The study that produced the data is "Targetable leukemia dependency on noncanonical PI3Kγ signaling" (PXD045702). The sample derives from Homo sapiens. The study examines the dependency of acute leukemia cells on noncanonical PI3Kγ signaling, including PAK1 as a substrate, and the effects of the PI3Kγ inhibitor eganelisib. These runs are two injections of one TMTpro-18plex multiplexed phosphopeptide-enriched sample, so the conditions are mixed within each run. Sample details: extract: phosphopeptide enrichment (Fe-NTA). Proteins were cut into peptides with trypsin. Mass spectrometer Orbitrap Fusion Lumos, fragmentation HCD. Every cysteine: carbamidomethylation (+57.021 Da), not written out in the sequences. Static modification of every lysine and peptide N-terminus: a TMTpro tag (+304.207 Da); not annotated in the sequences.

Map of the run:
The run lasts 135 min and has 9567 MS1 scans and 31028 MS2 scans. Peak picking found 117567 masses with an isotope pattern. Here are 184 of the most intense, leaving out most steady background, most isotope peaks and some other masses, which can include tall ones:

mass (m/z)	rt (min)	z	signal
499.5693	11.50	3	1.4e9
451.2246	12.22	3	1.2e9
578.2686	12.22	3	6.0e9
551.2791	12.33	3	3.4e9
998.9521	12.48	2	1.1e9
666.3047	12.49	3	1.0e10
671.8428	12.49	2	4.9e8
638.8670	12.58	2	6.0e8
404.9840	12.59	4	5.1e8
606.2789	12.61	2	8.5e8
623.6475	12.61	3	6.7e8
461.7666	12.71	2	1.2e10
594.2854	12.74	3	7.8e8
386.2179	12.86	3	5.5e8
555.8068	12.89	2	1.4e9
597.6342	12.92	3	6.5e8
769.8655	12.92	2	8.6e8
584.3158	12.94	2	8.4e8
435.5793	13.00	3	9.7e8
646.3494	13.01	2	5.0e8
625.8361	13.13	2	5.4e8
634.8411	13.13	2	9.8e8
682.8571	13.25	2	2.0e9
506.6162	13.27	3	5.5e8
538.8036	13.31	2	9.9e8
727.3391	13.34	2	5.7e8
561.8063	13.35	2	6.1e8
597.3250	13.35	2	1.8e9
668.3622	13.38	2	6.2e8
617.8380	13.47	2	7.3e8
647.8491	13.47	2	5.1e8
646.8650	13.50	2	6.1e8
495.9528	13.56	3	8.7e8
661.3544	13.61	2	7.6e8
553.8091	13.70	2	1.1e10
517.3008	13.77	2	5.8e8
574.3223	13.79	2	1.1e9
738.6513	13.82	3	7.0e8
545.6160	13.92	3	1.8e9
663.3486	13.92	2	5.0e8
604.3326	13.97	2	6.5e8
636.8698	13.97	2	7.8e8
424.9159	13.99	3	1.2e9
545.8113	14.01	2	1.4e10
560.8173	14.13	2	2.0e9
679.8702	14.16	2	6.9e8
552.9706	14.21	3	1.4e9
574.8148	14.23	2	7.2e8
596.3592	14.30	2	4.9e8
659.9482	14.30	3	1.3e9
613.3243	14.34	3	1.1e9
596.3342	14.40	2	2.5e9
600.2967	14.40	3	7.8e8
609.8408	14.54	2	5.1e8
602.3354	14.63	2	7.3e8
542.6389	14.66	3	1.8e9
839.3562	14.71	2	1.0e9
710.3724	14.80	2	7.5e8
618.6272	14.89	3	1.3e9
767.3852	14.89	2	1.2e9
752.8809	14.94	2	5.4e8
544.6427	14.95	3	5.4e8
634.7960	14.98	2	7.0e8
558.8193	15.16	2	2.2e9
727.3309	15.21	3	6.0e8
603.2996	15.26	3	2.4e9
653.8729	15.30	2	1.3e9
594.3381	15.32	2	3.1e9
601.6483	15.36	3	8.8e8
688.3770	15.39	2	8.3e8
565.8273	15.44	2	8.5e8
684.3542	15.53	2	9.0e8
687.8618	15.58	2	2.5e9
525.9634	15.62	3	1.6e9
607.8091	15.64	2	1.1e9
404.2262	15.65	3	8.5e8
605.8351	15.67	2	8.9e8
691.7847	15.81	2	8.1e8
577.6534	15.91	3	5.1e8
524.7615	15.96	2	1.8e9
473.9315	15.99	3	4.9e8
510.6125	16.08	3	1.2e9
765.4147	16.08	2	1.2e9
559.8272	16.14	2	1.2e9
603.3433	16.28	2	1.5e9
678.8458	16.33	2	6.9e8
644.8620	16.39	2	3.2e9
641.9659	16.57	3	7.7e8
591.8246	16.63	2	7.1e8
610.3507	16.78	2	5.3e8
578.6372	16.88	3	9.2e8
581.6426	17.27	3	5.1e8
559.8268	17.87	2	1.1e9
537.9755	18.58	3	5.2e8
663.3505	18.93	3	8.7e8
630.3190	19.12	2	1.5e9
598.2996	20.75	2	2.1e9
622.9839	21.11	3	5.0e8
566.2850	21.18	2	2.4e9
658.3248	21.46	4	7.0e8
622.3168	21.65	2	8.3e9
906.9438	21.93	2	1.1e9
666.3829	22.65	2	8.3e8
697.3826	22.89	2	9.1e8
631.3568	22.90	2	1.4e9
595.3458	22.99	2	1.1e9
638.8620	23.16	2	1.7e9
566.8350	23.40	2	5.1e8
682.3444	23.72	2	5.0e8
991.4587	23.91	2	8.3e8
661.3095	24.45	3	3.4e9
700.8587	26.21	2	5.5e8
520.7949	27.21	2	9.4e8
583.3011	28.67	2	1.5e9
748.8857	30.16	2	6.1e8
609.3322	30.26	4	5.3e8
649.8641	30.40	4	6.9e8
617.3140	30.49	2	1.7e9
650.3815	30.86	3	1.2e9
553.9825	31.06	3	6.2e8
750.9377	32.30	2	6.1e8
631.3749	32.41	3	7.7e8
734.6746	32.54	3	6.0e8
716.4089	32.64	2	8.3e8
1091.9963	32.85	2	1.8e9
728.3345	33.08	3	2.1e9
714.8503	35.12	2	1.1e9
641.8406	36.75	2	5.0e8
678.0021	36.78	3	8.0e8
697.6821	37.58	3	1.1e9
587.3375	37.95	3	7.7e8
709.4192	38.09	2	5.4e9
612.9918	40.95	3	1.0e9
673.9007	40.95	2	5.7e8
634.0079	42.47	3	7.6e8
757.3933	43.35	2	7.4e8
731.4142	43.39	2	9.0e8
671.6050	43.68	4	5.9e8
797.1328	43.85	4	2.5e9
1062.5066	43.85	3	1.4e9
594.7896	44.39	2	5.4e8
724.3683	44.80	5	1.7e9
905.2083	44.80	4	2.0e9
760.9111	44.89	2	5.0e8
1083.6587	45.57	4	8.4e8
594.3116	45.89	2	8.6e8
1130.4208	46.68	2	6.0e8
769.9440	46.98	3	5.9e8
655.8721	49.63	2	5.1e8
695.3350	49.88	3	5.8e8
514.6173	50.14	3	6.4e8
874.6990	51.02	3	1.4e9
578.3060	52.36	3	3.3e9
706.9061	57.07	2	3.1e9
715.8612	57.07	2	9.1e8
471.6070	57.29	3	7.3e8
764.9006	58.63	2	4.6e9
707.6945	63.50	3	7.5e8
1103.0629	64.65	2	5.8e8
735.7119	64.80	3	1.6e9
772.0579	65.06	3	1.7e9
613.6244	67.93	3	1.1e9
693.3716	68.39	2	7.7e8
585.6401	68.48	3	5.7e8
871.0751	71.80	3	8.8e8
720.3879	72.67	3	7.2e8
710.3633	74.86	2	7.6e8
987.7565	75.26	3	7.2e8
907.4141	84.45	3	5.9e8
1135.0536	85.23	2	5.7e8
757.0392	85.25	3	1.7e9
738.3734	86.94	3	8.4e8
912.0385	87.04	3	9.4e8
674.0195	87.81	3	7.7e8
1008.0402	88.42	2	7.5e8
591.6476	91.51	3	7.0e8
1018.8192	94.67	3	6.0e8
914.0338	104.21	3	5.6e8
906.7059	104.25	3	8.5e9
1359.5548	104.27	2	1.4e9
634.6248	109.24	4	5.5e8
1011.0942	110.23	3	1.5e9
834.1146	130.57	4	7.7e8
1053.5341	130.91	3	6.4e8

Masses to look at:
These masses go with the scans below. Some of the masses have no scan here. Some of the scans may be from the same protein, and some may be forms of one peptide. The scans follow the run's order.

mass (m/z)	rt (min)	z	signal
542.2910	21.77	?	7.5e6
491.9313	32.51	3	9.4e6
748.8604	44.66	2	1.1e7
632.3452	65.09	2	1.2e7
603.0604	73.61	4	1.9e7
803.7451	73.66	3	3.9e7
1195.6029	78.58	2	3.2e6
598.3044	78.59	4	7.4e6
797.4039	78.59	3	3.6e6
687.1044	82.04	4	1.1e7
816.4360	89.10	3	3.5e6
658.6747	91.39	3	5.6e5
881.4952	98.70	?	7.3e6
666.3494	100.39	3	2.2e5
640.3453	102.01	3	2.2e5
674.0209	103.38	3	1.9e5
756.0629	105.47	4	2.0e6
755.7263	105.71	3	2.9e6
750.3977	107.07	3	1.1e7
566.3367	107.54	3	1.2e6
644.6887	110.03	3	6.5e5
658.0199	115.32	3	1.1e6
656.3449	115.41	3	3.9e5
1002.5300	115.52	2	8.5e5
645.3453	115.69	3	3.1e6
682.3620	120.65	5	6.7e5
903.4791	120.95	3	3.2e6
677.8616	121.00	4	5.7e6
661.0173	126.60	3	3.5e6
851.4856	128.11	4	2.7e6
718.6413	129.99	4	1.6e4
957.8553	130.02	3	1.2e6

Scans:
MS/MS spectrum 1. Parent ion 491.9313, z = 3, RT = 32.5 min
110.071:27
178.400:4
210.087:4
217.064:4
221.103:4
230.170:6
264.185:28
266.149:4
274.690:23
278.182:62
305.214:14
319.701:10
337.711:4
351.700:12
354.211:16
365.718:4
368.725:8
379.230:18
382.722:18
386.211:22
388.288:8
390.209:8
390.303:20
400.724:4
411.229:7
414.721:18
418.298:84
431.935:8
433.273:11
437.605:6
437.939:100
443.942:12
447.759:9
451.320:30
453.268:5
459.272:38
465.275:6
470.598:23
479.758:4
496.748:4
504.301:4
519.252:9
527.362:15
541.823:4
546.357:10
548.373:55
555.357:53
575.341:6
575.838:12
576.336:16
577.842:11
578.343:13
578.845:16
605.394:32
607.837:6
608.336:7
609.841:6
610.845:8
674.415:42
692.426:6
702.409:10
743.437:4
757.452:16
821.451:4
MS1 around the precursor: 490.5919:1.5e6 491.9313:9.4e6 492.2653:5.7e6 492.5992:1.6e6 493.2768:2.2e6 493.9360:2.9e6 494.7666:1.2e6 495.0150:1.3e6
Putative peptide: IHM[Oxidation]S[Phospho]GPK, secure
Labelled peaks: immonium H at 110.071; y(2) 2+ at 274.690; b(2) 2+ at 278.182; intact tag at 305.214; y(4)-H3PO4 2+ at 337.711; b(3) 2+ at 351.700; b(4)-H3PO4 2+ at 386.211; a(1) at 390.303; y(5)-H3PO4 2+ at 411.229; b(5)-H3PO4 2+ at 414.721; b(1) at 418.298; y(1) at 451.320; precursor-H3PO4 3+ at 459.272; precursor-CH4SO 3+ at 470.598; y(6)-H3PO4 2+ at 479.758; a(2) at 527.362; y(2) at 548.373; b(2) at 555.357; y(3) at 605.394; y(4)-H3PO4 at 674.415; y(5)-H3PO4 at 821.451

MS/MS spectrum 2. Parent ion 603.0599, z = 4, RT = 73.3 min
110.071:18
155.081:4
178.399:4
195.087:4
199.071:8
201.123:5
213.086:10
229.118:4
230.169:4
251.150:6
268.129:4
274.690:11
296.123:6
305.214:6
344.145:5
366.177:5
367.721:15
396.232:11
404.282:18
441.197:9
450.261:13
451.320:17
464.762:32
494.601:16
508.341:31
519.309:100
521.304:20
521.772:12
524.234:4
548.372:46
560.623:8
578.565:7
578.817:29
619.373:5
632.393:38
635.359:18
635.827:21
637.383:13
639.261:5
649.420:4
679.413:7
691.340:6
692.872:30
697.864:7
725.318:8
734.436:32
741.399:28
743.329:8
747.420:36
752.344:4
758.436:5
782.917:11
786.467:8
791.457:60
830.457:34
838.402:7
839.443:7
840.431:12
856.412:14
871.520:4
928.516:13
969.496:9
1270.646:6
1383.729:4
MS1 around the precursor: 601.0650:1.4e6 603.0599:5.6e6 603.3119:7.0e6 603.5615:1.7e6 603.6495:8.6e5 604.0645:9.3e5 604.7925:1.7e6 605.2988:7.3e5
Putative peptide: VDIDT[Phospho]PDIDIHGPEGK, secure
Labelled peaks: immonium H at 110.071; int(GP) at 155.081; int(HG) at 195.087; int(DI-CO) at 201.123; int(PD) at 213.086; int(DI) at 229.118; int(IH) at 251.150; intact tag at 305.214; int(DID) at 344.145; int(DIH) at 366.177; y(4) 2+ at 367.721; y(5) 2+ at 396.232; b(1) at 404.282; int(PDID) at 441.197; y(1) at 451.320; y(6) 2+ at 464.762; y(11) 3+ at 494.601; y(2) at 508.341; b(2) at 519.309; y(7) 2+ at 521.304; precursor-H3PO4 4+ at 578.565; y(8) 2+ at 578.817; y(3)-H2O at 619.373; b(3) at 632.393; y(9) 2+ at 635.359; y(3) at 637.383; int(PDIDIH) at 691.340; y(10) 2+ at 692.872; y(4) at 734.436; y(11) 2+ at 741.399; b(4) at 747.420; y(12)-H3PO4 2+ at 782.917; y(5) at 791.457; b(5)-H3PO4 at 830.457; b(12) 2+ at 838.402; y(13)-H3PO4 2+ at 840.431; y(6) at 928.516; b(9)-H3PO4 at 1270.646; b(10)-H3PO4 at 1383.729

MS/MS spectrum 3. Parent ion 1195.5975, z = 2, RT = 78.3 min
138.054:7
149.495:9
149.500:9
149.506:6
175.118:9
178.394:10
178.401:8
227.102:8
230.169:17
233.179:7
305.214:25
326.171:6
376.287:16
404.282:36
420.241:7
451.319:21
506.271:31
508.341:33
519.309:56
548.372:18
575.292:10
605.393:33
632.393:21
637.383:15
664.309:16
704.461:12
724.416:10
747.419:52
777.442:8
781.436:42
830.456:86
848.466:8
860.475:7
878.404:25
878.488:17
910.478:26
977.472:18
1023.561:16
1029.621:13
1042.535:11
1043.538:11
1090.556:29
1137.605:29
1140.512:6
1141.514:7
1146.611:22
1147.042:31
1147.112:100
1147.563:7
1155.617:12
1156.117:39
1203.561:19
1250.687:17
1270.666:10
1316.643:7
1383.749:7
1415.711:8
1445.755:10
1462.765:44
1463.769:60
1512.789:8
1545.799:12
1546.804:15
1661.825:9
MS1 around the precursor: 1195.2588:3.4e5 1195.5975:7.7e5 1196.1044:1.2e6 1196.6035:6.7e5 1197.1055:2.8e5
Putative peptide: VDIDT[Phospho]PDINIEGSEGK, secure
Labelled peaks: intact tag at 305.214; int(PDI) at 326.171; a(1) at 376.287; b(1) at 404.282; y(1) at 451.319; y(2) at 508.341; b(2) at 519.309; b(3) at 632.393; y(3) at 637.383; y(4) at 724.416; b(4) at 747.419; y(5) at 781.436; b(5)-H3PO4 at 830.456; y(6) at 910.478; y(7) at 1023.561; b(7)-H3PO4 at 1042.535; b(7)-H3PO4 M+1 at 1043.538; y(8) at 1137.605; b(7) at 1140.512; b(7) M+1 at 1141.514; precursor-H3PO4 2+ at 1146.611; b(8)-H3PO4 at 1155.617; y(9) at 1250.687; y(11) at 1462.765; y(11) M+1 at 1463.769; y(12)-H3PO4 at 1545.799; y(12)-H3PO4 M+1 at 1546.804

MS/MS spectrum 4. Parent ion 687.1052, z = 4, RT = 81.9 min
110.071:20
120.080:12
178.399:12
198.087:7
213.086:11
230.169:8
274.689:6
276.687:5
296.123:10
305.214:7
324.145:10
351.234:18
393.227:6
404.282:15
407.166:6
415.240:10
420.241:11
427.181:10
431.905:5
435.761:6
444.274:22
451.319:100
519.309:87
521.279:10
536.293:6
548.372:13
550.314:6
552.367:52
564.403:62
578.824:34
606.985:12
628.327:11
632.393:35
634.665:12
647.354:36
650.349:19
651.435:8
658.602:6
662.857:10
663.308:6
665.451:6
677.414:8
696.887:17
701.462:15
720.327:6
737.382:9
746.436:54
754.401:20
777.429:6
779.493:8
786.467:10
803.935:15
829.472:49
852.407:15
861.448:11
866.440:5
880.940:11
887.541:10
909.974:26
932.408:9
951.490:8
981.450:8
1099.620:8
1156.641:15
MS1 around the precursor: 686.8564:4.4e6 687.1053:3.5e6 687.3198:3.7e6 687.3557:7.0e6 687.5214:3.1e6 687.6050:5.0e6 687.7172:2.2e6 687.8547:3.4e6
Putative peptide: VDINT[Phospho]PDVDVHGPDWHLK, secure
Labelled peaks: immonium H at 110.071; int(PD) at 213.086; intact tag at 305.214; int(WH) at 324.145; y(3) 2+ at 351.234; b(1) at 404.282; int(HGPD) at 407.166; int(PDVD) at 427.181; y(8) 3+ at 431.905; y(4)-NH3 2+ at 435.761; y(4) 2+ at 444.274; y(1) at 451.319; b(2) at 519.309; y(11) 3+ at 536.293; y(6) 2+ at 550.314; y(2) at 564.403; y(7) 2+ at 578.824; y(13) 3+ at 606.985; b(3) at 632.393; y(8) 2+ at 647.354; int(PDVDVH) at 663.308; y(9) 2+ at 696.887; y(3) at 701.462; b(4) at 746.436; y(10) 2+ at 754.401; y(11) 2+ at 803.935; b(5)-H3PO4 at 829.472; y(12) 2+ at 861.448; b(14)-H3PO4 2+ at 880.940; y(4) at 887.541; y(13) 2+ at 909.974; y(14)-H3PO4 2+ at 951.490; y(6) at 1099.620; y(7) at 1156.641

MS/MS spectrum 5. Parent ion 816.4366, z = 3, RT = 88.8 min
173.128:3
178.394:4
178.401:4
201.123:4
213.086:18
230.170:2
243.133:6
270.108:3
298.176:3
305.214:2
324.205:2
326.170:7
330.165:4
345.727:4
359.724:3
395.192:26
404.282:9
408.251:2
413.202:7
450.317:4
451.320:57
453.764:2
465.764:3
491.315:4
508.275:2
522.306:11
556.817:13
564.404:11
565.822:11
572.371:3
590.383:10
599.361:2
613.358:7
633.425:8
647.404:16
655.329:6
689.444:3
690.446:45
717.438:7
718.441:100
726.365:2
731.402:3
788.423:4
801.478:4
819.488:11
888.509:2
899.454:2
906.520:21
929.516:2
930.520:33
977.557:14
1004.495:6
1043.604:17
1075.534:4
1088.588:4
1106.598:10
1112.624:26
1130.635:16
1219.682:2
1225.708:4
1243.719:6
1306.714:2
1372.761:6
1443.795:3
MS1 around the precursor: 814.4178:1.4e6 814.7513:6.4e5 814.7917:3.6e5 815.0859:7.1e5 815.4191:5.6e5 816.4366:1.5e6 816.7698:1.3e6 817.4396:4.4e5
Putative peptide: VSVGAPDLSLEASEGS[Phospho]IK, secure
Labelled peaks: int(LS-CO) at 173.128; int(LS) at 201.123; int(PD) at 213.086; int(LE) at 243.133; intact tag at 305.214; int(PDL) at 326.170; int(SLE) at 330.165; y(4)-H3PO4 2+ at 345.727; b(1) at 404.282; int(PDLS) at 413.202; y(1) at 451.320; y(6)-H3PO4 2+ at 453.764; b(2) at 491.315; y(2) at 564.404; b(3)-H2O at 572.371; b(3) at 590.383; y(3)-H3PO4 at 633.425; b(4) at 647.404; int(PDLSLE) at 655.329; y(4)-H3PO4 at 690.446; b(5) at 718.441; y(3) at 731.402; y(4) at 788.423; y(5)-H3PO4 at 819.488; y(5)-H2O at 899.454; y(6)-H3PO4 at 906.520; b(7) at 930.520; y(7)-H3PO4 at 977.557; y(6) at 1004.495; b(8) at 1043.604; y(7) at 1075.534; y(8)-H3PO4 at 1106.598; b(9)-H2O at 1112.624; b(9) at 1130.635; y(9)-H3PO4 at 1219.682; b(10)-H2O at 1225.708; b(10) at 1243.719; y(10)-H3PO4 at 1306.714; b(11) at 1372.761; b(12) at 1443.795

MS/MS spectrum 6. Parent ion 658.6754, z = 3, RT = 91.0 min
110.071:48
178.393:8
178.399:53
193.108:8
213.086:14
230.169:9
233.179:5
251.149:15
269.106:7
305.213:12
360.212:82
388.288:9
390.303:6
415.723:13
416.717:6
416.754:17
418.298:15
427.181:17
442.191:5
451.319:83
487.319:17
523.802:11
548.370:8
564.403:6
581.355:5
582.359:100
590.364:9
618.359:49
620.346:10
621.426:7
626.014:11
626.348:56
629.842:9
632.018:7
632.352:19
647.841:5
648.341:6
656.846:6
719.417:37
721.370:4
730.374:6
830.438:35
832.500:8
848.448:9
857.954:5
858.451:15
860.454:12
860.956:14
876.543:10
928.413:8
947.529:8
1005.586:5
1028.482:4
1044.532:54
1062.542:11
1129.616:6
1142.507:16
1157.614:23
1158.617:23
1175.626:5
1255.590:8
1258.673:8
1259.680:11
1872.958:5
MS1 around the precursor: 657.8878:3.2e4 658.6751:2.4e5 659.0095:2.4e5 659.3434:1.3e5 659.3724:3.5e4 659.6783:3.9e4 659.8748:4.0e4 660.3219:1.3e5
Putative peptide: IS[Phospho]MPDVDLHMK, secure
Labelled peaks: immonium H at 110.071; int(PD) at 213.086; int(LH) at 251.149; int(HM) at 269.106; intact tag at 305.213; y(3) 2+ at 360.212; a(1) at 390.303; y(4) 2+ at 416.754; b(1) at 418.298; int(PDVD) at 427.181; y(1) at 451.319; b(2)-H3PO4 at 487.319; y(6) 2+ at 523.802; y(2) at 582.359; b(3)-H3PO4 at 618.359; precursor-H3PO4 3+ at 626.014; y(8) 2+ at 629.842; b(9)-H3PO4 2+ at 647.841; b(9)-H3PO4 2+ M+1 at 648.341; y(3) at 719.417; b(5)-H3PO4 at 830.438; y(4) at 832.500; b(5) at 928.413; y(5) at 947.529; b(7)-H3PO4 at 1044.532; b(7) at 1142.507; b(8)-H3PO4 at 1157.614; b(8)-H3PO4 M+1 at 1158.617; b(8) at 1255.590; y(8) at 1258.673; y(8) M+1 at 1259.680

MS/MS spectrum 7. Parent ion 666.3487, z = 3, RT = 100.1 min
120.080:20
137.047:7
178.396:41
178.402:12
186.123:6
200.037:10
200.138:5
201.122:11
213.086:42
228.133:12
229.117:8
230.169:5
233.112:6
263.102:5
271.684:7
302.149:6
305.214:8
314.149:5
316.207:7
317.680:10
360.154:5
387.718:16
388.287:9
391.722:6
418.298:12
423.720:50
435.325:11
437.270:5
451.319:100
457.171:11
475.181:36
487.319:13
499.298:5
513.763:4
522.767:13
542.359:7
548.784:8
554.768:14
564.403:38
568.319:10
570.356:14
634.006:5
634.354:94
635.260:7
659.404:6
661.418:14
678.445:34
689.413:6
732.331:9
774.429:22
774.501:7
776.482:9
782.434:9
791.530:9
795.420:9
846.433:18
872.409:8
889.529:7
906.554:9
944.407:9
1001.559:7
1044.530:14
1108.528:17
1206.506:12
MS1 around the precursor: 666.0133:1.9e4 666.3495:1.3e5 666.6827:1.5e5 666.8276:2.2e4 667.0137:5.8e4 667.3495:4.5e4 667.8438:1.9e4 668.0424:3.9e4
Putative peptide: IS[Phospho]M[Oxidation]PDFDLNLK, secure
Labelled peaks: immonium F at 120.080; int(LN-CO) at 200.138; int(DL-CO) at 201.122; int(PD) at 213.086; int(LN) at 228.133; int(DL) at 229.117; int(DF) at 263.102; intact tag at 305.214; int(PDF) at 360.154; b(1) at 418.298; y(1) at 451.319; int(PDFD) at 475.181; b(2)-H3PO4 at 487.319; y(2) at 564.403; b(3)-H3PO4 at 634.354; y(3)-NH3 at 661.418; y(3) at 678.445; b(3) at 732.331; y(4)-NH3 at 774.501; y(4) at 791.530; b(5)-H3PO4 at 846.433; y(5)-NH3 at 889.529; y(5) at 906.554; b(5) at 944.407; b(7)-H3PO4 at 1108.528; b(7) at 1206.506

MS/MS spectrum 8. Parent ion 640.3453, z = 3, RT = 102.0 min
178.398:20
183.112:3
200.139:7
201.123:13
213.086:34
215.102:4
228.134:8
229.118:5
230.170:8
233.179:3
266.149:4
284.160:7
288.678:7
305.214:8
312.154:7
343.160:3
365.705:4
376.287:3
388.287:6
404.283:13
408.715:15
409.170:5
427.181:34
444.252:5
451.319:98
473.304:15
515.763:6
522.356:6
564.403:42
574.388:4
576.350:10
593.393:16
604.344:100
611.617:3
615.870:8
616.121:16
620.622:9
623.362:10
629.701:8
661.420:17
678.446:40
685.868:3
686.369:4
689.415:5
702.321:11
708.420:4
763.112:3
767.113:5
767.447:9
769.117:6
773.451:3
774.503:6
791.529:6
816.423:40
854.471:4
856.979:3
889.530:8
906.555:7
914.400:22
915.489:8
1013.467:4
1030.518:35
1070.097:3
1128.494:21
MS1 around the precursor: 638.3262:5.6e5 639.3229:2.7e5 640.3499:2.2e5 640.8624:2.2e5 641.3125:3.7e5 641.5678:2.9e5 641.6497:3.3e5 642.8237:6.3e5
Putative peptide: VS[Phospho]MPDVDLNLK, secure
Labelled peaks: int(LN-CO) at 200.139; int(DL-CO) at 201.123; int(PD) at 213.086; int(DV) at 215.102; int(LN) at 228.134; int(DL) at 229.118; intact tag at 305.214; int(PDV) at 312.154; int(DLN) at 343.160; a(1) at 376.287; b(1) at 404.283; int(PDVD) at 427.181; y(1) at 451.319; b(2)-H3PO4 at 473.304; y(2) at 564.403; b(3)-H3PO4 at 604.344; y(3)-NH3 at 661.420; y(3) at 678.446; b(3) at 702.321; y(4)-NH3 at 774.503; y(4) at 791.529; b(5)-H3PO4 at 816.423; y(5)-NH3 at 889.530; y(5) at 906.555; b(5) at 914.400; b(6)-H3PO4 at 915.489; b(6) at 1013.467; b(7)-H3PO4 at 1030.518; b(7) at 1128.494

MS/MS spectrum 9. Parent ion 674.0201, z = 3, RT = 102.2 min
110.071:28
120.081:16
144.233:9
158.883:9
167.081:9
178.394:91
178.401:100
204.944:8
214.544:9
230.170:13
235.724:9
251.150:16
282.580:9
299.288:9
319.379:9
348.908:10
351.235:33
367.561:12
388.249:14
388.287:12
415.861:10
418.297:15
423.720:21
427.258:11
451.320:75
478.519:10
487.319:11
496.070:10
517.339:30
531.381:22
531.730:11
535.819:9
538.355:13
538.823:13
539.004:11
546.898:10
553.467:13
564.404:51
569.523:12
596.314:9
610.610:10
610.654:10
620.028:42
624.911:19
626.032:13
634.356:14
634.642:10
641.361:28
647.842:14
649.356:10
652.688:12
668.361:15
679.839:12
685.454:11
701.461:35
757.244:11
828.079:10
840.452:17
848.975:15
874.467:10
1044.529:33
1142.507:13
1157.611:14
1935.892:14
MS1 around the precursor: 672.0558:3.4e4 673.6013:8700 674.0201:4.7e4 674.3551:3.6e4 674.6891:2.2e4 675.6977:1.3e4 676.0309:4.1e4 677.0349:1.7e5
Putative peptide: IS[Phospho]M[Oxidation]PDFDLHLK, secure
Labelled peaks: immonium H at 110.071; immonium F at 120.081; y(3) 2+ at 351.235; b(1) at 418.297; y(1) at 451.320; b(2)-H3PO4 at 487.319; y(6) 2+ at 538.823; y(2) at 564.404; b(3)-H3PO4 at 634.356; precursor-H3PO4 3+ at 641.361; precursor-CH4SO 3+ at 652.688; b(9)-H3PO4 2+ at 679.839; y(3) at 701.461; b(7)-CH4SO at 1142.507

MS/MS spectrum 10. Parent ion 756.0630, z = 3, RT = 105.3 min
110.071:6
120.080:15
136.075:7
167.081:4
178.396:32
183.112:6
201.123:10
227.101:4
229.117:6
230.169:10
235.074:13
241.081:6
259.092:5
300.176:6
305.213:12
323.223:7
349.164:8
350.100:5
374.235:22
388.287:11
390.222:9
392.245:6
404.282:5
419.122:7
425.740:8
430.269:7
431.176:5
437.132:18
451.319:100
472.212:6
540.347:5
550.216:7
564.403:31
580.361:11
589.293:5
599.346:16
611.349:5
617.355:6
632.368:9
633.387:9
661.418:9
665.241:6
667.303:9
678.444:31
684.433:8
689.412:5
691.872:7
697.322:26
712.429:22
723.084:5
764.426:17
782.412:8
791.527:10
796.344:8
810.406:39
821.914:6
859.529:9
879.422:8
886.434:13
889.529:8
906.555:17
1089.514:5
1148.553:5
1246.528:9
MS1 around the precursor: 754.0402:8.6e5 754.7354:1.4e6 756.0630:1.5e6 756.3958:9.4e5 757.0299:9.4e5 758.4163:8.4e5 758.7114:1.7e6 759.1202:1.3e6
Putative peptide: S[Phospho]PQISM[Oxidation]SDIDLNLK selected as M+1, secure
Labelled peaks: int(IS-H2O) at 183.112; int(IS) at 201.123; int(DI) at 229.117; int(SM[Oxidation]) at 235.074; intact tag at 305.213; int(M[Oxidation]SD) at 350.100; int(SDID) at 431.176; int(SM[Oxidation]SD) at 437.132; y(1) at 451.319; b(1) at 472.212; y(2) at 564.403; b(3)-H3PO4 at 599.346; y(8) 2+ at 611.349; y(3)-NH3 at 661.418; y(3) at 678.444; b(3) at 697.322; b(4)-H3PO4 at 712.429; a(4) at 782.412; y(4) at 791.527; b(4) at 810.406; b(5)-H2O at 879.422; y(5)-NH3 at 889.529; y(5) at 906.555; b(8)-H3PO4 at 1148.553; b(8) at 1246.528

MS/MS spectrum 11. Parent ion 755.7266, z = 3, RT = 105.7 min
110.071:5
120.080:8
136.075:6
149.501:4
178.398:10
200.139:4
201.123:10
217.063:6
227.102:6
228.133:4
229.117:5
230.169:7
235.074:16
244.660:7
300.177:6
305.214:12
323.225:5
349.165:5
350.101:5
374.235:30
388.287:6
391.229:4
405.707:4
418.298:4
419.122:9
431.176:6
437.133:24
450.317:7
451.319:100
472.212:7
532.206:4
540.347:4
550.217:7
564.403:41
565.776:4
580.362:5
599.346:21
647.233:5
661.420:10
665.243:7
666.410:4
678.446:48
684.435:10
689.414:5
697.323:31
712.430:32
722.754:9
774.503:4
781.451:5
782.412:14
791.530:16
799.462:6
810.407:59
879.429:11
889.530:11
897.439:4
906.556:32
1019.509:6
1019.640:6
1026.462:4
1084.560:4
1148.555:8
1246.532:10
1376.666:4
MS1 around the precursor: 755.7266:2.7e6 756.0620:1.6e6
Putative peptide: S[Phospho]PQISM[Oxidation]SDIDLNLK, secure
Labelled peaks: int(LN-CO) at 200.139; int(IS) at 201.123; int(SM[Oxidation]-H2O) at 217.063; int(LN) at 228.133; int(DI) at 229.117; int(SM[Oxidation]) at 235.074; intact tag at 305.214; int(M[Oxidation]SD) at 350.101; int(SDID) at 431.176; int(SM[Oxidation]SD) at 437.133; y(1) at 451.319; b(1) at 472.212; y(2) at 564.403; b(3)-H3PO4 at 599.346; y(3)-NH3 at 661.420; y(3) at 678.446; b(3) at 697.323; b(4)-H3PO4 at 712.430; y(4)-NH3 at 774.503; a(4) at 782.412; y(4) at 791.530; b(5)-H3PO4 at 799.462; b(4) at 810.407; b(5)-H2O at 879.429; y(5)-NH3 at 889.530; b(5) at 897.439; y(5) at 906.556; y(6) at 1019.640; b(6)-H2O at 1026.462; b(8)-H3PO4 at 1148.555; b(8) at 1246.532; b(10)-H3PO4 at 1376.666

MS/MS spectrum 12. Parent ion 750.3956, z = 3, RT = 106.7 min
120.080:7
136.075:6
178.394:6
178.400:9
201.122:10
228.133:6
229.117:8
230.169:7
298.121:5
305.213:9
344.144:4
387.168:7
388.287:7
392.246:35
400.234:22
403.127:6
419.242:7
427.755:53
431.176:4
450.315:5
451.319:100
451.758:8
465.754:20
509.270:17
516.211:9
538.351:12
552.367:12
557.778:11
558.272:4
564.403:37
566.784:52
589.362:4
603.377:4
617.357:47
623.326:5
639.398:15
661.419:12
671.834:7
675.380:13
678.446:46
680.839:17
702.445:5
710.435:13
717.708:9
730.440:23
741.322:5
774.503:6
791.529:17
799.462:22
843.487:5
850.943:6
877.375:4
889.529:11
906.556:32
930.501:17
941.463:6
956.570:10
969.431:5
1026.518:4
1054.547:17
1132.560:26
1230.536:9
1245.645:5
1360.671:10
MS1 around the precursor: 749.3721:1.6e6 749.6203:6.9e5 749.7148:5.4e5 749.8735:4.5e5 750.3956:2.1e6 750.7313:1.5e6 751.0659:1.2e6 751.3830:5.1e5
Compared with scan 11, this peptide measures about 15.99 Da lighter. Recurring here: that scan's y(1), y(2), y(3), y(4) and y(5). Moved by the same mass: scan 11's b(8) to 1230.536.
Putative peptide: SPQIS[Phospho]MSDIDLNLK, secure
Labelled peaks: int(DI-CO) at 201.122; int(LN) at 228.133; int(DI) at 229.117; intact tag at 305.213; int(DID) at 344.144; b(1) at 392.246; int(SDID) at 431.176; y(1) at 451.319; y(2) at 564.403; a(3) at 589.362; b(3) at 617.357; y(3)-NH3 at 661.419; y(3) at 678.446; a(4) at 702.445; b(4) at 730.440; y(4)-NH3 at 774.503; y(4) at 791.529; b(5)-H3PO4 at 799.462; y(5)-NH3 at 889.529; y(5) at 906.556; b(6)-H3PO4 at 930.501; b(8)-H3PO4 at 1132.560; b(8) at 1230.536; b(9)-H3PO4 at 1245.645; b(10)-H3PO4 at 1360.671

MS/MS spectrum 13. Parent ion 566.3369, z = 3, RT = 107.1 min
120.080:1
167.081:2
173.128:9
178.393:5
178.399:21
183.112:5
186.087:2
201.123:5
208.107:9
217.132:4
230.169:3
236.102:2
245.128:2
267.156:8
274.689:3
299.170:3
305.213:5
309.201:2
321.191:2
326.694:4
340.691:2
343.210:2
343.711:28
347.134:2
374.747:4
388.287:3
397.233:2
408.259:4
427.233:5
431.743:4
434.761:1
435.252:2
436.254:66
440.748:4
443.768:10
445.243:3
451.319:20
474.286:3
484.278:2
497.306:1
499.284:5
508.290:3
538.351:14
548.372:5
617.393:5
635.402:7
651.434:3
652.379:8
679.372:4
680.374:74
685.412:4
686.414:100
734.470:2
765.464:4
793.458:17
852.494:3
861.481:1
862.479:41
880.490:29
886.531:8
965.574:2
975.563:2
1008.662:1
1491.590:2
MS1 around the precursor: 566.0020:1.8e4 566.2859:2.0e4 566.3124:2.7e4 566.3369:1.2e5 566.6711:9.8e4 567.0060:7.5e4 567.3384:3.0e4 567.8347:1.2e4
Putative peptide: MPFLSIS[Dehydrated]SPK, uncertain; alternatively MPFLSISS[Dehydrated]PK, outside chance
Labelled peaks (best match): immonium F at 120.080; int(LS-CO) at 173.128; int(IS[Dehydrated]) at 183.112; int(LS) at 201.123; int(PF-CO) at 217.132; int(PF) at 245.128; y(2) 2+ at 274.689; intact tag at 305.213; y(3)-H2O 2+ at 309.201; y(4)-H2O 2+ at 343.711; a(1) at 408.259; b(1) at 436.254; y(6)-H2O 2+ at 443.768; int(PFLS) at 445.243; y(1) at 451.319; y(2) at 548.372; y(3)-H2O at 617.393; y(3) at 635.402; a(3) at 652.379; b(3) at 680.374; y(4)-H2O at 686.414; a(4) at 765.464; b(4) at 793.458; a(5) at 852.494; b(5)-H2O at 862.479; b(5) at 880.490; y(6)-H2O at 886.531; b(6)-H2O at 975.563

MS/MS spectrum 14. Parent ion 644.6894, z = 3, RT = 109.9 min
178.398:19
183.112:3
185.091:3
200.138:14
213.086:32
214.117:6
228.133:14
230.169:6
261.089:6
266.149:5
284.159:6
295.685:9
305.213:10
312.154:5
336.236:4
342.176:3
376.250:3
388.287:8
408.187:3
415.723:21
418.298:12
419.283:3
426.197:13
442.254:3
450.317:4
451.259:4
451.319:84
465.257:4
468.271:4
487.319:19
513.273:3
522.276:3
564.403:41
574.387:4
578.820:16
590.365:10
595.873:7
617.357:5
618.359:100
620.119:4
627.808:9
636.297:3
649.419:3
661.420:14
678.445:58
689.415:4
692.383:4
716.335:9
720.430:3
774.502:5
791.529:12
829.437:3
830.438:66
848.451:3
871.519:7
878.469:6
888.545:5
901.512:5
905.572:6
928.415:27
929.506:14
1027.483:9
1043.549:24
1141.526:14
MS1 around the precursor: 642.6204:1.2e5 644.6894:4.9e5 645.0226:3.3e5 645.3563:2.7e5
Putative peptide: IS[Phospho]MPDVNLNLK, secure
Labelled peaks: int(PD-CO) at 185.091; int(NL-CO) at 200.138; int(PD) at 213.086; int(VN) at 214.117; int(NL) at 228.133; intact tag at 305.213; int(PDV) at 312.154; int(NLN) at 342.176; b(1) at 418.298; int(PDVN) at 426.197; y(1) at 451.319; b(2)-H3PO4 at 487.319; y(2) at 564.403; b(3)-H3PO4 at 618.359; y(3)-NH3 at 661.420; y(3) at 678.445; b(3) at 716.335; y(4)-NH3 at 774.502; y(4) at 791.529; b(5)-H3PO4 at 830.438; y(5)-NH3 at 888.545; y(5) at 905.572; b(5) at 928.415; b(6)-H3PO4 at 929.506; b(6) at 1027.483; b(7)-H3PO4 at 1043.549; b(7) at 1141.526

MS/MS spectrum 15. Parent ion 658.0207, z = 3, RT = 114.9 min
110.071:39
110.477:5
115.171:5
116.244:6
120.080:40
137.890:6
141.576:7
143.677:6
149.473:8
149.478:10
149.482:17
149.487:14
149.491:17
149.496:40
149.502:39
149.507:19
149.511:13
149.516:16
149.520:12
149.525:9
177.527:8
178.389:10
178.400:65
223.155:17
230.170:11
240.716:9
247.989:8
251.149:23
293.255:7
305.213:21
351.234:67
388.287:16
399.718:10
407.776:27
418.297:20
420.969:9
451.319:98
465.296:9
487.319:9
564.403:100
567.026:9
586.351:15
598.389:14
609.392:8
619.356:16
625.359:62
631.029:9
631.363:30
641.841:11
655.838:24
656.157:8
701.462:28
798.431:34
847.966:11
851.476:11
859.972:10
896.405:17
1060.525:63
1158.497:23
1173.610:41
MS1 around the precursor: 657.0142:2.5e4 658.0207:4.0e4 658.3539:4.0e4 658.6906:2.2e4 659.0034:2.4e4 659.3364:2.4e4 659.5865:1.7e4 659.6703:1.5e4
Putative peptide: IS[Phospho]M[Oxidation]PDVDLHLK, secure
Labelled peaks: immonium H at 110.071; int(LH-CO) at 223.155; int(LH) at 251.149; intact tag at 305.213; y(3) 2+ at 351.234; y(4) 2+ at 407.776; b(1) at 418.297; y(1) at 451.319; b(2)-H3PO4 at 487.319; y(2) at 564.403; precursor-H3PO4 3+ at 625.359; b(9)-H3PO4 2+ at 655.838; y(3) at 701.462; b(7)-H3PO4 at 1060.525; b(7) at 1158.497; b(8)-H3PO4 at 1173.610

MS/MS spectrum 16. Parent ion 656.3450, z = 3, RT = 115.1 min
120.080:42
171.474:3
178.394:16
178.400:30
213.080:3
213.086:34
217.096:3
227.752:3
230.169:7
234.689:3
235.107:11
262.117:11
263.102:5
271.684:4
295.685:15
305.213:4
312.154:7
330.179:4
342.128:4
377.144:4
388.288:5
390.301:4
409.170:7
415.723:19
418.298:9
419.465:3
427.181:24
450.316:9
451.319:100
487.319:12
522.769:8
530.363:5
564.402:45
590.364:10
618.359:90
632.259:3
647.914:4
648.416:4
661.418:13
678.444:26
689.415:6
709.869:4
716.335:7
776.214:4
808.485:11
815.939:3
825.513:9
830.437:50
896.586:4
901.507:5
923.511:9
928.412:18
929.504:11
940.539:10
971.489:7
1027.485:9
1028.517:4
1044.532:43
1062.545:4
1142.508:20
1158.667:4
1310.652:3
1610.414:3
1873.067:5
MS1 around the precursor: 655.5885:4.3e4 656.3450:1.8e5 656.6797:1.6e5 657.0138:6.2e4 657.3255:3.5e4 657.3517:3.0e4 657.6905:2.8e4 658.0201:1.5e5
Putative peptide: IS[Phospho]MPDVDFNLK, secure
Labelled peaks: immonium F at 120.080; int(PD) at 213.086; int(DF-CO) at 235.107; int(FN) at 262.117; int(DF) at 263.102; intact tag at 305.213; int(PDV) at 312.154; int(DFN) at 377.144; a(1) at 390.301; b(1) at 418.298; int(PDVD) at 427.181; y(1) at 451.319; b(2)-H3PO4 at 487.319; y(2) at 564.402; b(3)-H3PO4 at 618.359; y(3)-NH3 at 661.418; y(3) at 678.444; b(3) at 716.335; y(4)-NH3 at 808.485; y(4) at 825.513; b(5)-H3PO4 at 830.437; y(5)-NH3 at 923.511; b(5) at 928.412; b(6)-H3PO4 at 929.504; y(5) at 940.539; b(6) at 1027.485; b(7)-H3PO4 at 1044.532; b(7) at 1142.508

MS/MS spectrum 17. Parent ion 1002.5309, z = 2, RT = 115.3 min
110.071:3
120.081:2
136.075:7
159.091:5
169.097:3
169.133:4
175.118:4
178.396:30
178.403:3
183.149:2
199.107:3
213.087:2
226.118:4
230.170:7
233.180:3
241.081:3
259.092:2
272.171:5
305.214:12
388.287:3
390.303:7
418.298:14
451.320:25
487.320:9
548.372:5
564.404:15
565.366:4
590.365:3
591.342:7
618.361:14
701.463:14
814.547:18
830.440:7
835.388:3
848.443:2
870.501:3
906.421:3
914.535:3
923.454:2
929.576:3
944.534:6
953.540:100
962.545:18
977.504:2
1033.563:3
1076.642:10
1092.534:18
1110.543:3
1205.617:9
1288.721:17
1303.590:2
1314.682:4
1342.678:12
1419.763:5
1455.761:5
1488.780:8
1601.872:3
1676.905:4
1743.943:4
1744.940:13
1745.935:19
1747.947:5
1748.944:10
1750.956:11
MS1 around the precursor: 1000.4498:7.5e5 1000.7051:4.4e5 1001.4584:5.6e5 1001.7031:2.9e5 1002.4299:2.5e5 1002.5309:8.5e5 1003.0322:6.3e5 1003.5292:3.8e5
Against scan 9, the neutral mass is about 15.99 Da lighter. The peaks in common include scan 9's b(1), y(1), y(2) and y(3).
Putative peptide: IS[Phospho]MPDFDLHLK, secure
Labelled peaks: immonium H at 110.071; immonium F at 120.081; int(PD) at 213.087; intact tag at 305.214; a(1) at 390.303; b(1) at 418.298; y(1) at 451.320; b(2)-H3PO4 at 487.320; y(2) at 564.404; b(3)-H3PO4 at 618.361; y(3) at 701.463; y(4) at 814.547; b(5)-H3PO4 at 830.440; y(5) at 929.576; precursor-H3PO4 2+ at 953.540; b(6)-H3PO4 at 977.504; y(6) at 1076.642; b(7)-H3PO4 at 1092.534; b(8)-H3PO4 at 1205.617; y(8) at 1288.721; b(8) at 1303.590; b(9)-H3PO4 at 1342.678; y(9) at 1419.763; b(10)-H3PO4 at 1455.761; y(10)-H3PO4 at 1488.780

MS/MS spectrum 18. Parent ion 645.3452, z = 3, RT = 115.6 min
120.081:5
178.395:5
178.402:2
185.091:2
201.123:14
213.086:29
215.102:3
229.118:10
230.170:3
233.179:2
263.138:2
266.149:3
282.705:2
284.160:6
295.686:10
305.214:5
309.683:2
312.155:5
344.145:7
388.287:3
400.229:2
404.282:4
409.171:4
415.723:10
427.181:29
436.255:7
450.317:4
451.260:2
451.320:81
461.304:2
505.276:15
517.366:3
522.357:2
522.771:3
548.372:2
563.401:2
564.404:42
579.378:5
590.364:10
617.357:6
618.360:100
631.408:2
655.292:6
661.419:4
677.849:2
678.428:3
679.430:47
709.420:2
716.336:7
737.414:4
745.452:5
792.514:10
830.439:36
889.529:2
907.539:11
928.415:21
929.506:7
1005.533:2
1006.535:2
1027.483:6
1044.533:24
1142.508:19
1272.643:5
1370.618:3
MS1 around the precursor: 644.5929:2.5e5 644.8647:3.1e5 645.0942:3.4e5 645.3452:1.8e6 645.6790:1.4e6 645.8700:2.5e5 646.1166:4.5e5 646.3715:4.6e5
Putative peptide: MS[Phospho]LPDVDLDLK, secure
Labelled peaks: int(PD-CO) at 185.091; int(DL-CO) at 201.123; int(PD) at 213.086; int(DV) at 215.102; int(DL) at 229.118; y(2) 2+ at 282.705; intact tag at 305.214; int(PDV) at 312.155; int(DLD) at 344.145; int(PDVD) at 427.181; b(1) at 436.255; y(1) at 451.320; b(2)-H3PO4 at 505.276; y(2) at 564.404; b(3)-H3PO4 at 618.360; int(PDVDLD) at 655.292; y(3)-H2O at 661.419; y(3) at 679.430; b(3) at 716.336; y(4) at 792.514; b(5)-H3PO4 at 830.439; y(5)-H2O at 889.529; y(5) at 907.539; b(5) at 928.415; b(6)-H3PO4 at 929.506; b(6) at 1027.483; b(7)-H3PO4 at 1044.533; b(7) at 1142.508; b(9)-H3PO4 at 1272.643; b(9) at 1370.618

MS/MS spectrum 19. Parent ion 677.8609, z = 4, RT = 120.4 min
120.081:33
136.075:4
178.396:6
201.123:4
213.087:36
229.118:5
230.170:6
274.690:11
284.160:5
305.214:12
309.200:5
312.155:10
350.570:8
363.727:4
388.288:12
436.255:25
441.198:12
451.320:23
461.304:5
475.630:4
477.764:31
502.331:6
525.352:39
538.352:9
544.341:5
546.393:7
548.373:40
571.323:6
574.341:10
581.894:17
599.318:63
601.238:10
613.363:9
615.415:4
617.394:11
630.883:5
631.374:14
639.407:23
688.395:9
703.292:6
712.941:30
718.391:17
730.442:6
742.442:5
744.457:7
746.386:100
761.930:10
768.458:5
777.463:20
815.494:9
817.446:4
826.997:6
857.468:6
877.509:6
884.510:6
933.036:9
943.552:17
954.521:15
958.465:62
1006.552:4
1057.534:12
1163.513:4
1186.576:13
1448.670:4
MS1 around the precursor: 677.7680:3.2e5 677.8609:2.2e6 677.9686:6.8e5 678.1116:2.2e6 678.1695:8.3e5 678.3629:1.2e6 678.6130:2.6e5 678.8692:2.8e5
Putative peptide: MYFPDVEFDIKS[Phospho]PK, secure
Labelled peaks: immonium F at 120.081; immonium Y at 136.075; int(VE-CO) at 201.123; int(PD) at 213.087; int(VE) at 229.118; y(2) 2+ at 274.690; intact tag at 305.214; y(3)-H3PO4 2+ at 309.200; int(PDV) at 312.155; b(1) at 436.255; int(PDVE) at 441.198; y(1) at 451.320; y(4)-H3PO4 2+ at 525.352; int(IK) at 546.393; y(2) at 548.373; a(2) at 571.323; y(4) 2+ at 574.341; y(5)-H3PO4 2+ at 581.894; b(2) at 599.318; y(3)-H3PO4 at 617.394; y(5) 2+ at 630.883; y(6)-H3PO4 2+ at 639.407; y(6) 2+ at 688.395; int(PDVEFD) at 703.292; y(7)-H3PO4 2+ at 712.941; a(3) at 718.391; b(3) at 746.386; y(7) 2+ at 761.930; y(8)-H3PO4 2+ at 777.463; y(8)-H2O 2+ at 817.446; y(9)-H3PO4 2+ at 826.997; y(10)-H3PO4 2+ at 884.510; y(11)-H3PO4 2+ at 933.036; b(5) at 958.465; b(6) at 1057.534; b(7) at 1186.576; b(9) at 1448.670

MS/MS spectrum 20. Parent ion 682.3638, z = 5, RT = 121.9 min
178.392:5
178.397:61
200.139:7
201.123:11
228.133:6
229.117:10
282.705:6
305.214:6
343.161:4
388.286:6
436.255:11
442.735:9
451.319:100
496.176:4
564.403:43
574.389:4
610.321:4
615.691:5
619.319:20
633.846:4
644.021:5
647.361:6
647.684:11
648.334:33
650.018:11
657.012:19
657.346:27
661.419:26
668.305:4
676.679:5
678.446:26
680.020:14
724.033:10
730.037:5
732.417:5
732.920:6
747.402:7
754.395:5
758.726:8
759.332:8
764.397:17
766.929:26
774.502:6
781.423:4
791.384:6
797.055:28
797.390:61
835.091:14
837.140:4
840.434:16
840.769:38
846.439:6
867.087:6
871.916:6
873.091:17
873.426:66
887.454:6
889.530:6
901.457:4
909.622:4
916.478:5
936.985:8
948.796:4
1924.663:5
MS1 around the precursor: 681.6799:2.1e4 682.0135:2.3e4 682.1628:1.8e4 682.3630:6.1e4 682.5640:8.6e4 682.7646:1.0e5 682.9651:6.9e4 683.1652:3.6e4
Against scan 12, the neutral mass is about 1158.62 Da heavier. Shared peaks include scan 12's y(1), y(2) and y(3).
Putative peptide: MPDVHFKS[Phospho]PQISMSDIDLNLK, probable
Labelled peaks: int(LN-CO) at 200.139; int(IS) at 201.123; int(LN) at 228.133; int(DI) at 229.117; y(2) 2+ at 282.705; intact tag at 305.214; int(DLN) at 343.161; b(1) at 436.255; b(5) 2+ at 442.735; y(1) at 451.319; y(2) at 564.403; b(10) 3+ at 619.319; b(3) at 648.334; b(11) 3+ at 657.012; b(11) 3+ M+1 at 657.346; y(3)-NH3 at 661.419; y(3) at 678.446; b(7) 2+ at 732.417; b(7) 2+ M+1 at 732.920; b(4) at 747.402; b(8)-H3PO4 2+ at 766.929; y(4)-NH3 at 774.502; b(15) 3+ at 797.055; b(15) 3+ M+1 at 797.390; b(17) 3+ at 873.091; y(5)-NH3 at 889.530; b(19) 3+ at 948.796

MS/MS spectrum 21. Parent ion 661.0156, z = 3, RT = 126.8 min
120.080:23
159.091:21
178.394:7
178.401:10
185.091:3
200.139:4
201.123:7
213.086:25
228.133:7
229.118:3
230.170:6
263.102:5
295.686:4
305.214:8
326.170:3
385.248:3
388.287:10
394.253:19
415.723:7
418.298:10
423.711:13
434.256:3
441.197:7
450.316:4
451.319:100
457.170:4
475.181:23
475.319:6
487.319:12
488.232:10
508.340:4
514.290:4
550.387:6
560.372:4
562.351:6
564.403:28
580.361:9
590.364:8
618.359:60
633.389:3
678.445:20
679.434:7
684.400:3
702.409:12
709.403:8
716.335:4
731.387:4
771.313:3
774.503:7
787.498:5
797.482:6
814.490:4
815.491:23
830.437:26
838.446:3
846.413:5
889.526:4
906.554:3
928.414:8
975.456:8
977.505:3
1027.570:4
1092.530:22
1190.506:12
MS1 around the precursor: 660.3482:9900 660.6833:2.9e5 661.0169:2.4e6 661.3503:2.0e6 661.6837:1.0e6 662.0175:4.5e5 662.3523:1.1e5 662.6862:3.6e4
Against scan 7, the neutral mass is about 16.00 Da lighter. Shared peaks include that scan's b(1), y(1), y(2), y(3) and y(5). Moved by the same mass: scan 7's b(3) to 716.335, b(5) to 928.414, b(7) to 1190.506.
Putative peptide: IS[Phospho]MPDFDLNLK, secure
Labelled peaks: immonium F at 120.080; int(PD-CO) at 185.091; int(LN-CO) at 200.139; int(DL-CO) at 201.123; int(PD) at 213.086; int(LN) at 228.133; int(DL) at 229.118; int(DF) at 263.102; intact tag at 305.214; b(1) at 418.298; y(1) at 451.319; int(PDFD) at 475.181; b(2)-H3PO4 at 487.319; y(2) at 564.403; b(3)-H3PO4 at 618.359; y(3) at 678.445; b(3) at 716.335; y(4)-NH3 at 774.503; b(5)-H3PO4 at 830.437; y(5)-NH3 at 889.526; y(5) at 906.554; b(5) at 928.414; b(6)-H3PO4 at 977.505; b(7)-H3PO4 at 1092.530; b(7) at 1190.506

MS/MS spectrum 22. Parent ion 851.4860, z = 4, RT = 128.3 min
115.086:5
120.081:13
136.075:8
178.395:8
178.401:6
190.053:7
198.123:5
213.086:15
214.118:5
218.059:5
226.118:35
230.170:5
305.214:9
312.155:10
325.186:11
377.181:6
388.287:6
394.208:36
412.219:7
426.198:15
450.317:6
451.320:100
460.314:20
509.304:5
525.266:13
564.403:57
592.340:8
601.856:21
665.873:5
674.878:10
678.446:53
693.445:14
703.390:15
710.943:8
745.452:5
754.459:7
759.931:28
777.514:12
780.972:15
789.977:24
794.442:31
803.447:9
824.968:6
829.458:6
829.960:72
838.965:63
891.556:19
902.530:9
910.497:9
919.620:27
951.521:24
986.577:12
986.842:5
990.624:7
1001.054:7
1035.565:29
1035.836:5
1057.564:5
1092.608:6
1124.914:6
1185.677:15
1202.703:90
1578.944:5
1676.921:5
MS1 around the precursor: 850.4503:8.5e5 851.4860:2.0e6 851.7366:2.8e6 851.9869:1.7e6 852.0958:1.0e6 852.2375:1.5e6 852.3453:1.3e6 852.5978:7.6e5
Putative peptide: VKT[Phospho]PSFGISAPQVSIPDVNVNLK, secure
Labelled peaks: immonium F at 120.081; int(PQ-CO) at 198.123; int(PD) at 213.086; int(VN) at 214.118; int(PQ) at 226.118; intact tag at 305.214; int(PDV) at 312.155; int(PQV) at 325.186; int(PQVS) at 412.219; int(PDVN) at 426.198; y(1) at 451.320; b(3)-H3PO4 2+ at 460.314; b(3) 2+ at 509.304; int(PDVNV) at 525.266; y(2) at 564.403; b(5)-H2O 2+ at 592.340; y(8) 2+ at 601.856; b(6)-H2O 2+ at 665.873; b(6) 2+ at 674.878; y(3) at 678.446; b(7) 2+ at 703.390; b(8)-H3PO4 2+ at 710.943; b(9)-H3PO4 2+ at 754.459; b(8) 2+ at 759.931; y(4) at 777.514; b(10)-H3PO4 2+ at 789.977; b(9)-H2O 2+ at 794.442; b(9) 2+ at 803.447; b(10)-H2O 2+ at 829.960; b(10) 2+ at 838.965; y(5) at 891.556; b(12)-H3PO4 2+ at 902.530; b(3)-H3PO4 at 919.620; b(12) 2+ at 951.521; y(6) at 990.624; b(13) 2+ at 1001.054; b(14)-H2O 2+ at 1035.565; b(15)-NH3 2+ at 1092.608; y(8)-NH3 at 1185.677; y(8) at 1202.703; b(10)-H3PO4 at 1578.944; b(10) at 1676.921

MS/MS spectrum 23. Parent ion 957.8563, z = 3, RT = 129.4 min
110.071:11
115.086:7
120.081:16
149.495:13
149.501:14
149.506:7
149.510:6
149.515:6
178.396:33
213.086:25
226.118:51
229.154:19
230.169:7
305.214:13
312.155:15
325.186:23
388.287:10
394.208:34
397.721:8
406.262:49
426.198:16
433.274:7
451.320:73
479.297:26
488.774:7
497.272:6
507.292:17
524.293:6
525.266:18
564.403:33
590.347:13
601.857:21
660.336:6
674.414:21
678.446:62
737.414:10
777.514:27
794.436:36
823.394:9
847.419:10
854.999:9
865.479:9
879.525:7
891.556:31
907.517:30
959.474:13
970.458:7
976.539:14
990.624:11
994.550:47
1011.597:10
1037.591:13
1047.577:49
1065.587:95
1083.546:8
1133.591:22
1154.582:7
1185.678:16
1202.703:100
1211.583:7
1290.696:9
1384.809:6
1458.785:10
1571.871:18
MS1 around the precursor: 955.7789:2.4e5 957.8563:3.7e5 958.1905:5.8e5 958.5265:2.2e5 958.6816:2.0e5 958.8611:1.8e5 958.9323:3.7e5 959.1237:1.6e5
Against scan 22, the neutral mass is about 531.37 Da lighter. The peaks in common include that scan's y(1), y(2), y(3), y(4), y(5), y(6), y(8) and y(8) 2+.
Putative peptide: TPSFGISAPQVS[Phospho]IPDVNVNLK, secure
Labelled peaks: immonium F at 120.081; int(PD) at 213.086; int(PQ) at 226.118; intact tag at 305.214; int(PDV) at 312.155; int(PQV) at 325.186; b(1) at 406.262; int(PDVN) at 426.198; y(1) at 451.320; int(PDVNV) at 525.266; y(2) at 564.403; b(3) at 590.347; y(8) 2+ at 601.857; y(3) at 678.446; b(4) at 737.414; y(4) at 777.514; b(5) at 794.436; y(13)-H3PO4 2+ at 854.999; a(6) at 879.525; y(5) at 891.556; b(6) at 907.517; b(7)-H2O at 976.539; y(6) at 990.624; b(7) at 994.550; a(8) at 1037.591; b(8)-H2O at 1047.577; b(8) at 1065.587; y(8)-NH3 at 1185.678; y(8) at 1202.703; b(10) at 1290.696; y(10)-H3PO4 at 1384.809; b(12)-H3PO4 at 1458.785; b(13)-H3PO4 at 1571.871

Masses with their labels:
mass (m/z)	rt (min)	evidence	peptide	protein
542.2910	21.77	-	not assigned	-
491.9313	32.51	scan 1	IHM[Oxidation]S[Phospho]GPK	AHNAK
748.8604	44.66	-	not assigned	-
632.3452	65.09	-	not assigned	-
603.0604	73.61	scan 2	VDIDT[Phospho]PDIDIHGPEGK	AHNAK
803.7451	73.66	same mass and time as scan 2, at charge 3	VDIDT[Phospho]PDIDIHGPEGK	AHNAK
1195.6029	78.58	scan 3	VDIDT[Phospho]PDINIEGSEGK	AHNAK
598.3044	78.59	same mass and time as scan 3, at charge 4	VDIDT[Phospho]PDINIEGSEGK	AHNAK
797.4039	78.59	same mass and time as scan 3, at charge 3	VDIDT[Phospho]PDINIEGSEGK	AHNAK
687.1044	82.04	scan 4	VDINT[Phospho]PDVDVHGPDWHLK	AHNAK
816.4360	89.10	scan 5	VSVGAPDLSLEASEGS[Phospho]IK	AHNAK
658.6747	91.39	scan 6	IS[Phospho]MPDVDLHMK	AHNAK
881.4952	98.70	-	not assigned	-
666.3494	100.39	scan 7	IS[Phospho]M[Oxidation]PDFDLNLK	AHNAK
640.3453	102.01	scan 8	VS[Phospho]MPDVDLNLK	AHNAK
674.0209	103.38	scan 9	IS[Phospho]M[Oxidation]PDFDLHLK	AHNAK
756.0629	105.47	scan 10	S[Phospho]PQISM[Oxidation]SDIDLNLK selected as M+1	AHNAK
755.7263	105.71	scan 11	S[Phospho]PQISM[Oxidation]SDIDLNLK	AHNAK
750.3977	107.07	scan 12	SPQIS[Phospho]MSDIDLNLK	AHNAK
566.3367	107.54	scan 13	MPFLSIS[Dehydrated]SPK (site uncertain)	AHNAK
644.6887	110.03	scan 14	IS[Phospho]MPDVNLNLK	AHNAK
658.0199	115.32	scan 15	IS[Phospho]M[Oxidation]PDVDLHLK	AHNAK
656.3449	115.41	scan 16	IS[Phospho]MPDVDFNLK	AHNAK
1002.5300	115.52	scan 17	IS[Phospho]MPDFDLHLK	AHNAK
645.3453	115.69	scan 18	MS[Phospho]LPDVDLDLK	AHNAK
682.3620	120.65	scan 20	MPDVHFKS[Phospho]PQISMSDIDLNLK	AHNAK
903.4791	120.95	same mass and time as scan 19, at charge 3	MYFPDVEFDIKS[Phospho]PK	AHNAK
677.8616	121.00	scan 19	MYFPDVEFDIKS[Phospho]PK	AHNAK
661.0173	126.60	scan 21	IS[Phospho]MPDFDLNLK	AHNAK
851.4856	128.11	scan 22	VKT[Phospho]PSFGISAPQVSIPDVNVNLK	AHNAK
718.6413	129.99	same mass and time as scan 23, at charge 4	TPSFGISAPQVS[Phospho]IPDVNVNLK	AHNAK
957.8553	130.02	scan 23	TPSFGISAPQVS[Phospho]IPDVNVNLK	AHNAK

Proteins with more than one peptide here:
- Scans 1, 2, 3, 4, 5, 6, 7, 8, 9, 10, 11, 12, 13, 14, 15, 16, 17, 18, 19, 20, 21, 22 and 23: 19 peptides of Neuroblast differentiation-associated protein AHNAK (AHNAK, Q09666). These scans cover residues 818-828, 946-956, 1067-1077, 1781-1791, 2184-2194, 2312-2322, 2579-2589, 3405-3414, 3671-3681, 3712-3727, 4096-4111, 4509-4529, 4762-4779, 5028-5034, 5088-5101, 5182-5204 and 5385-5402 of its 5890 residues.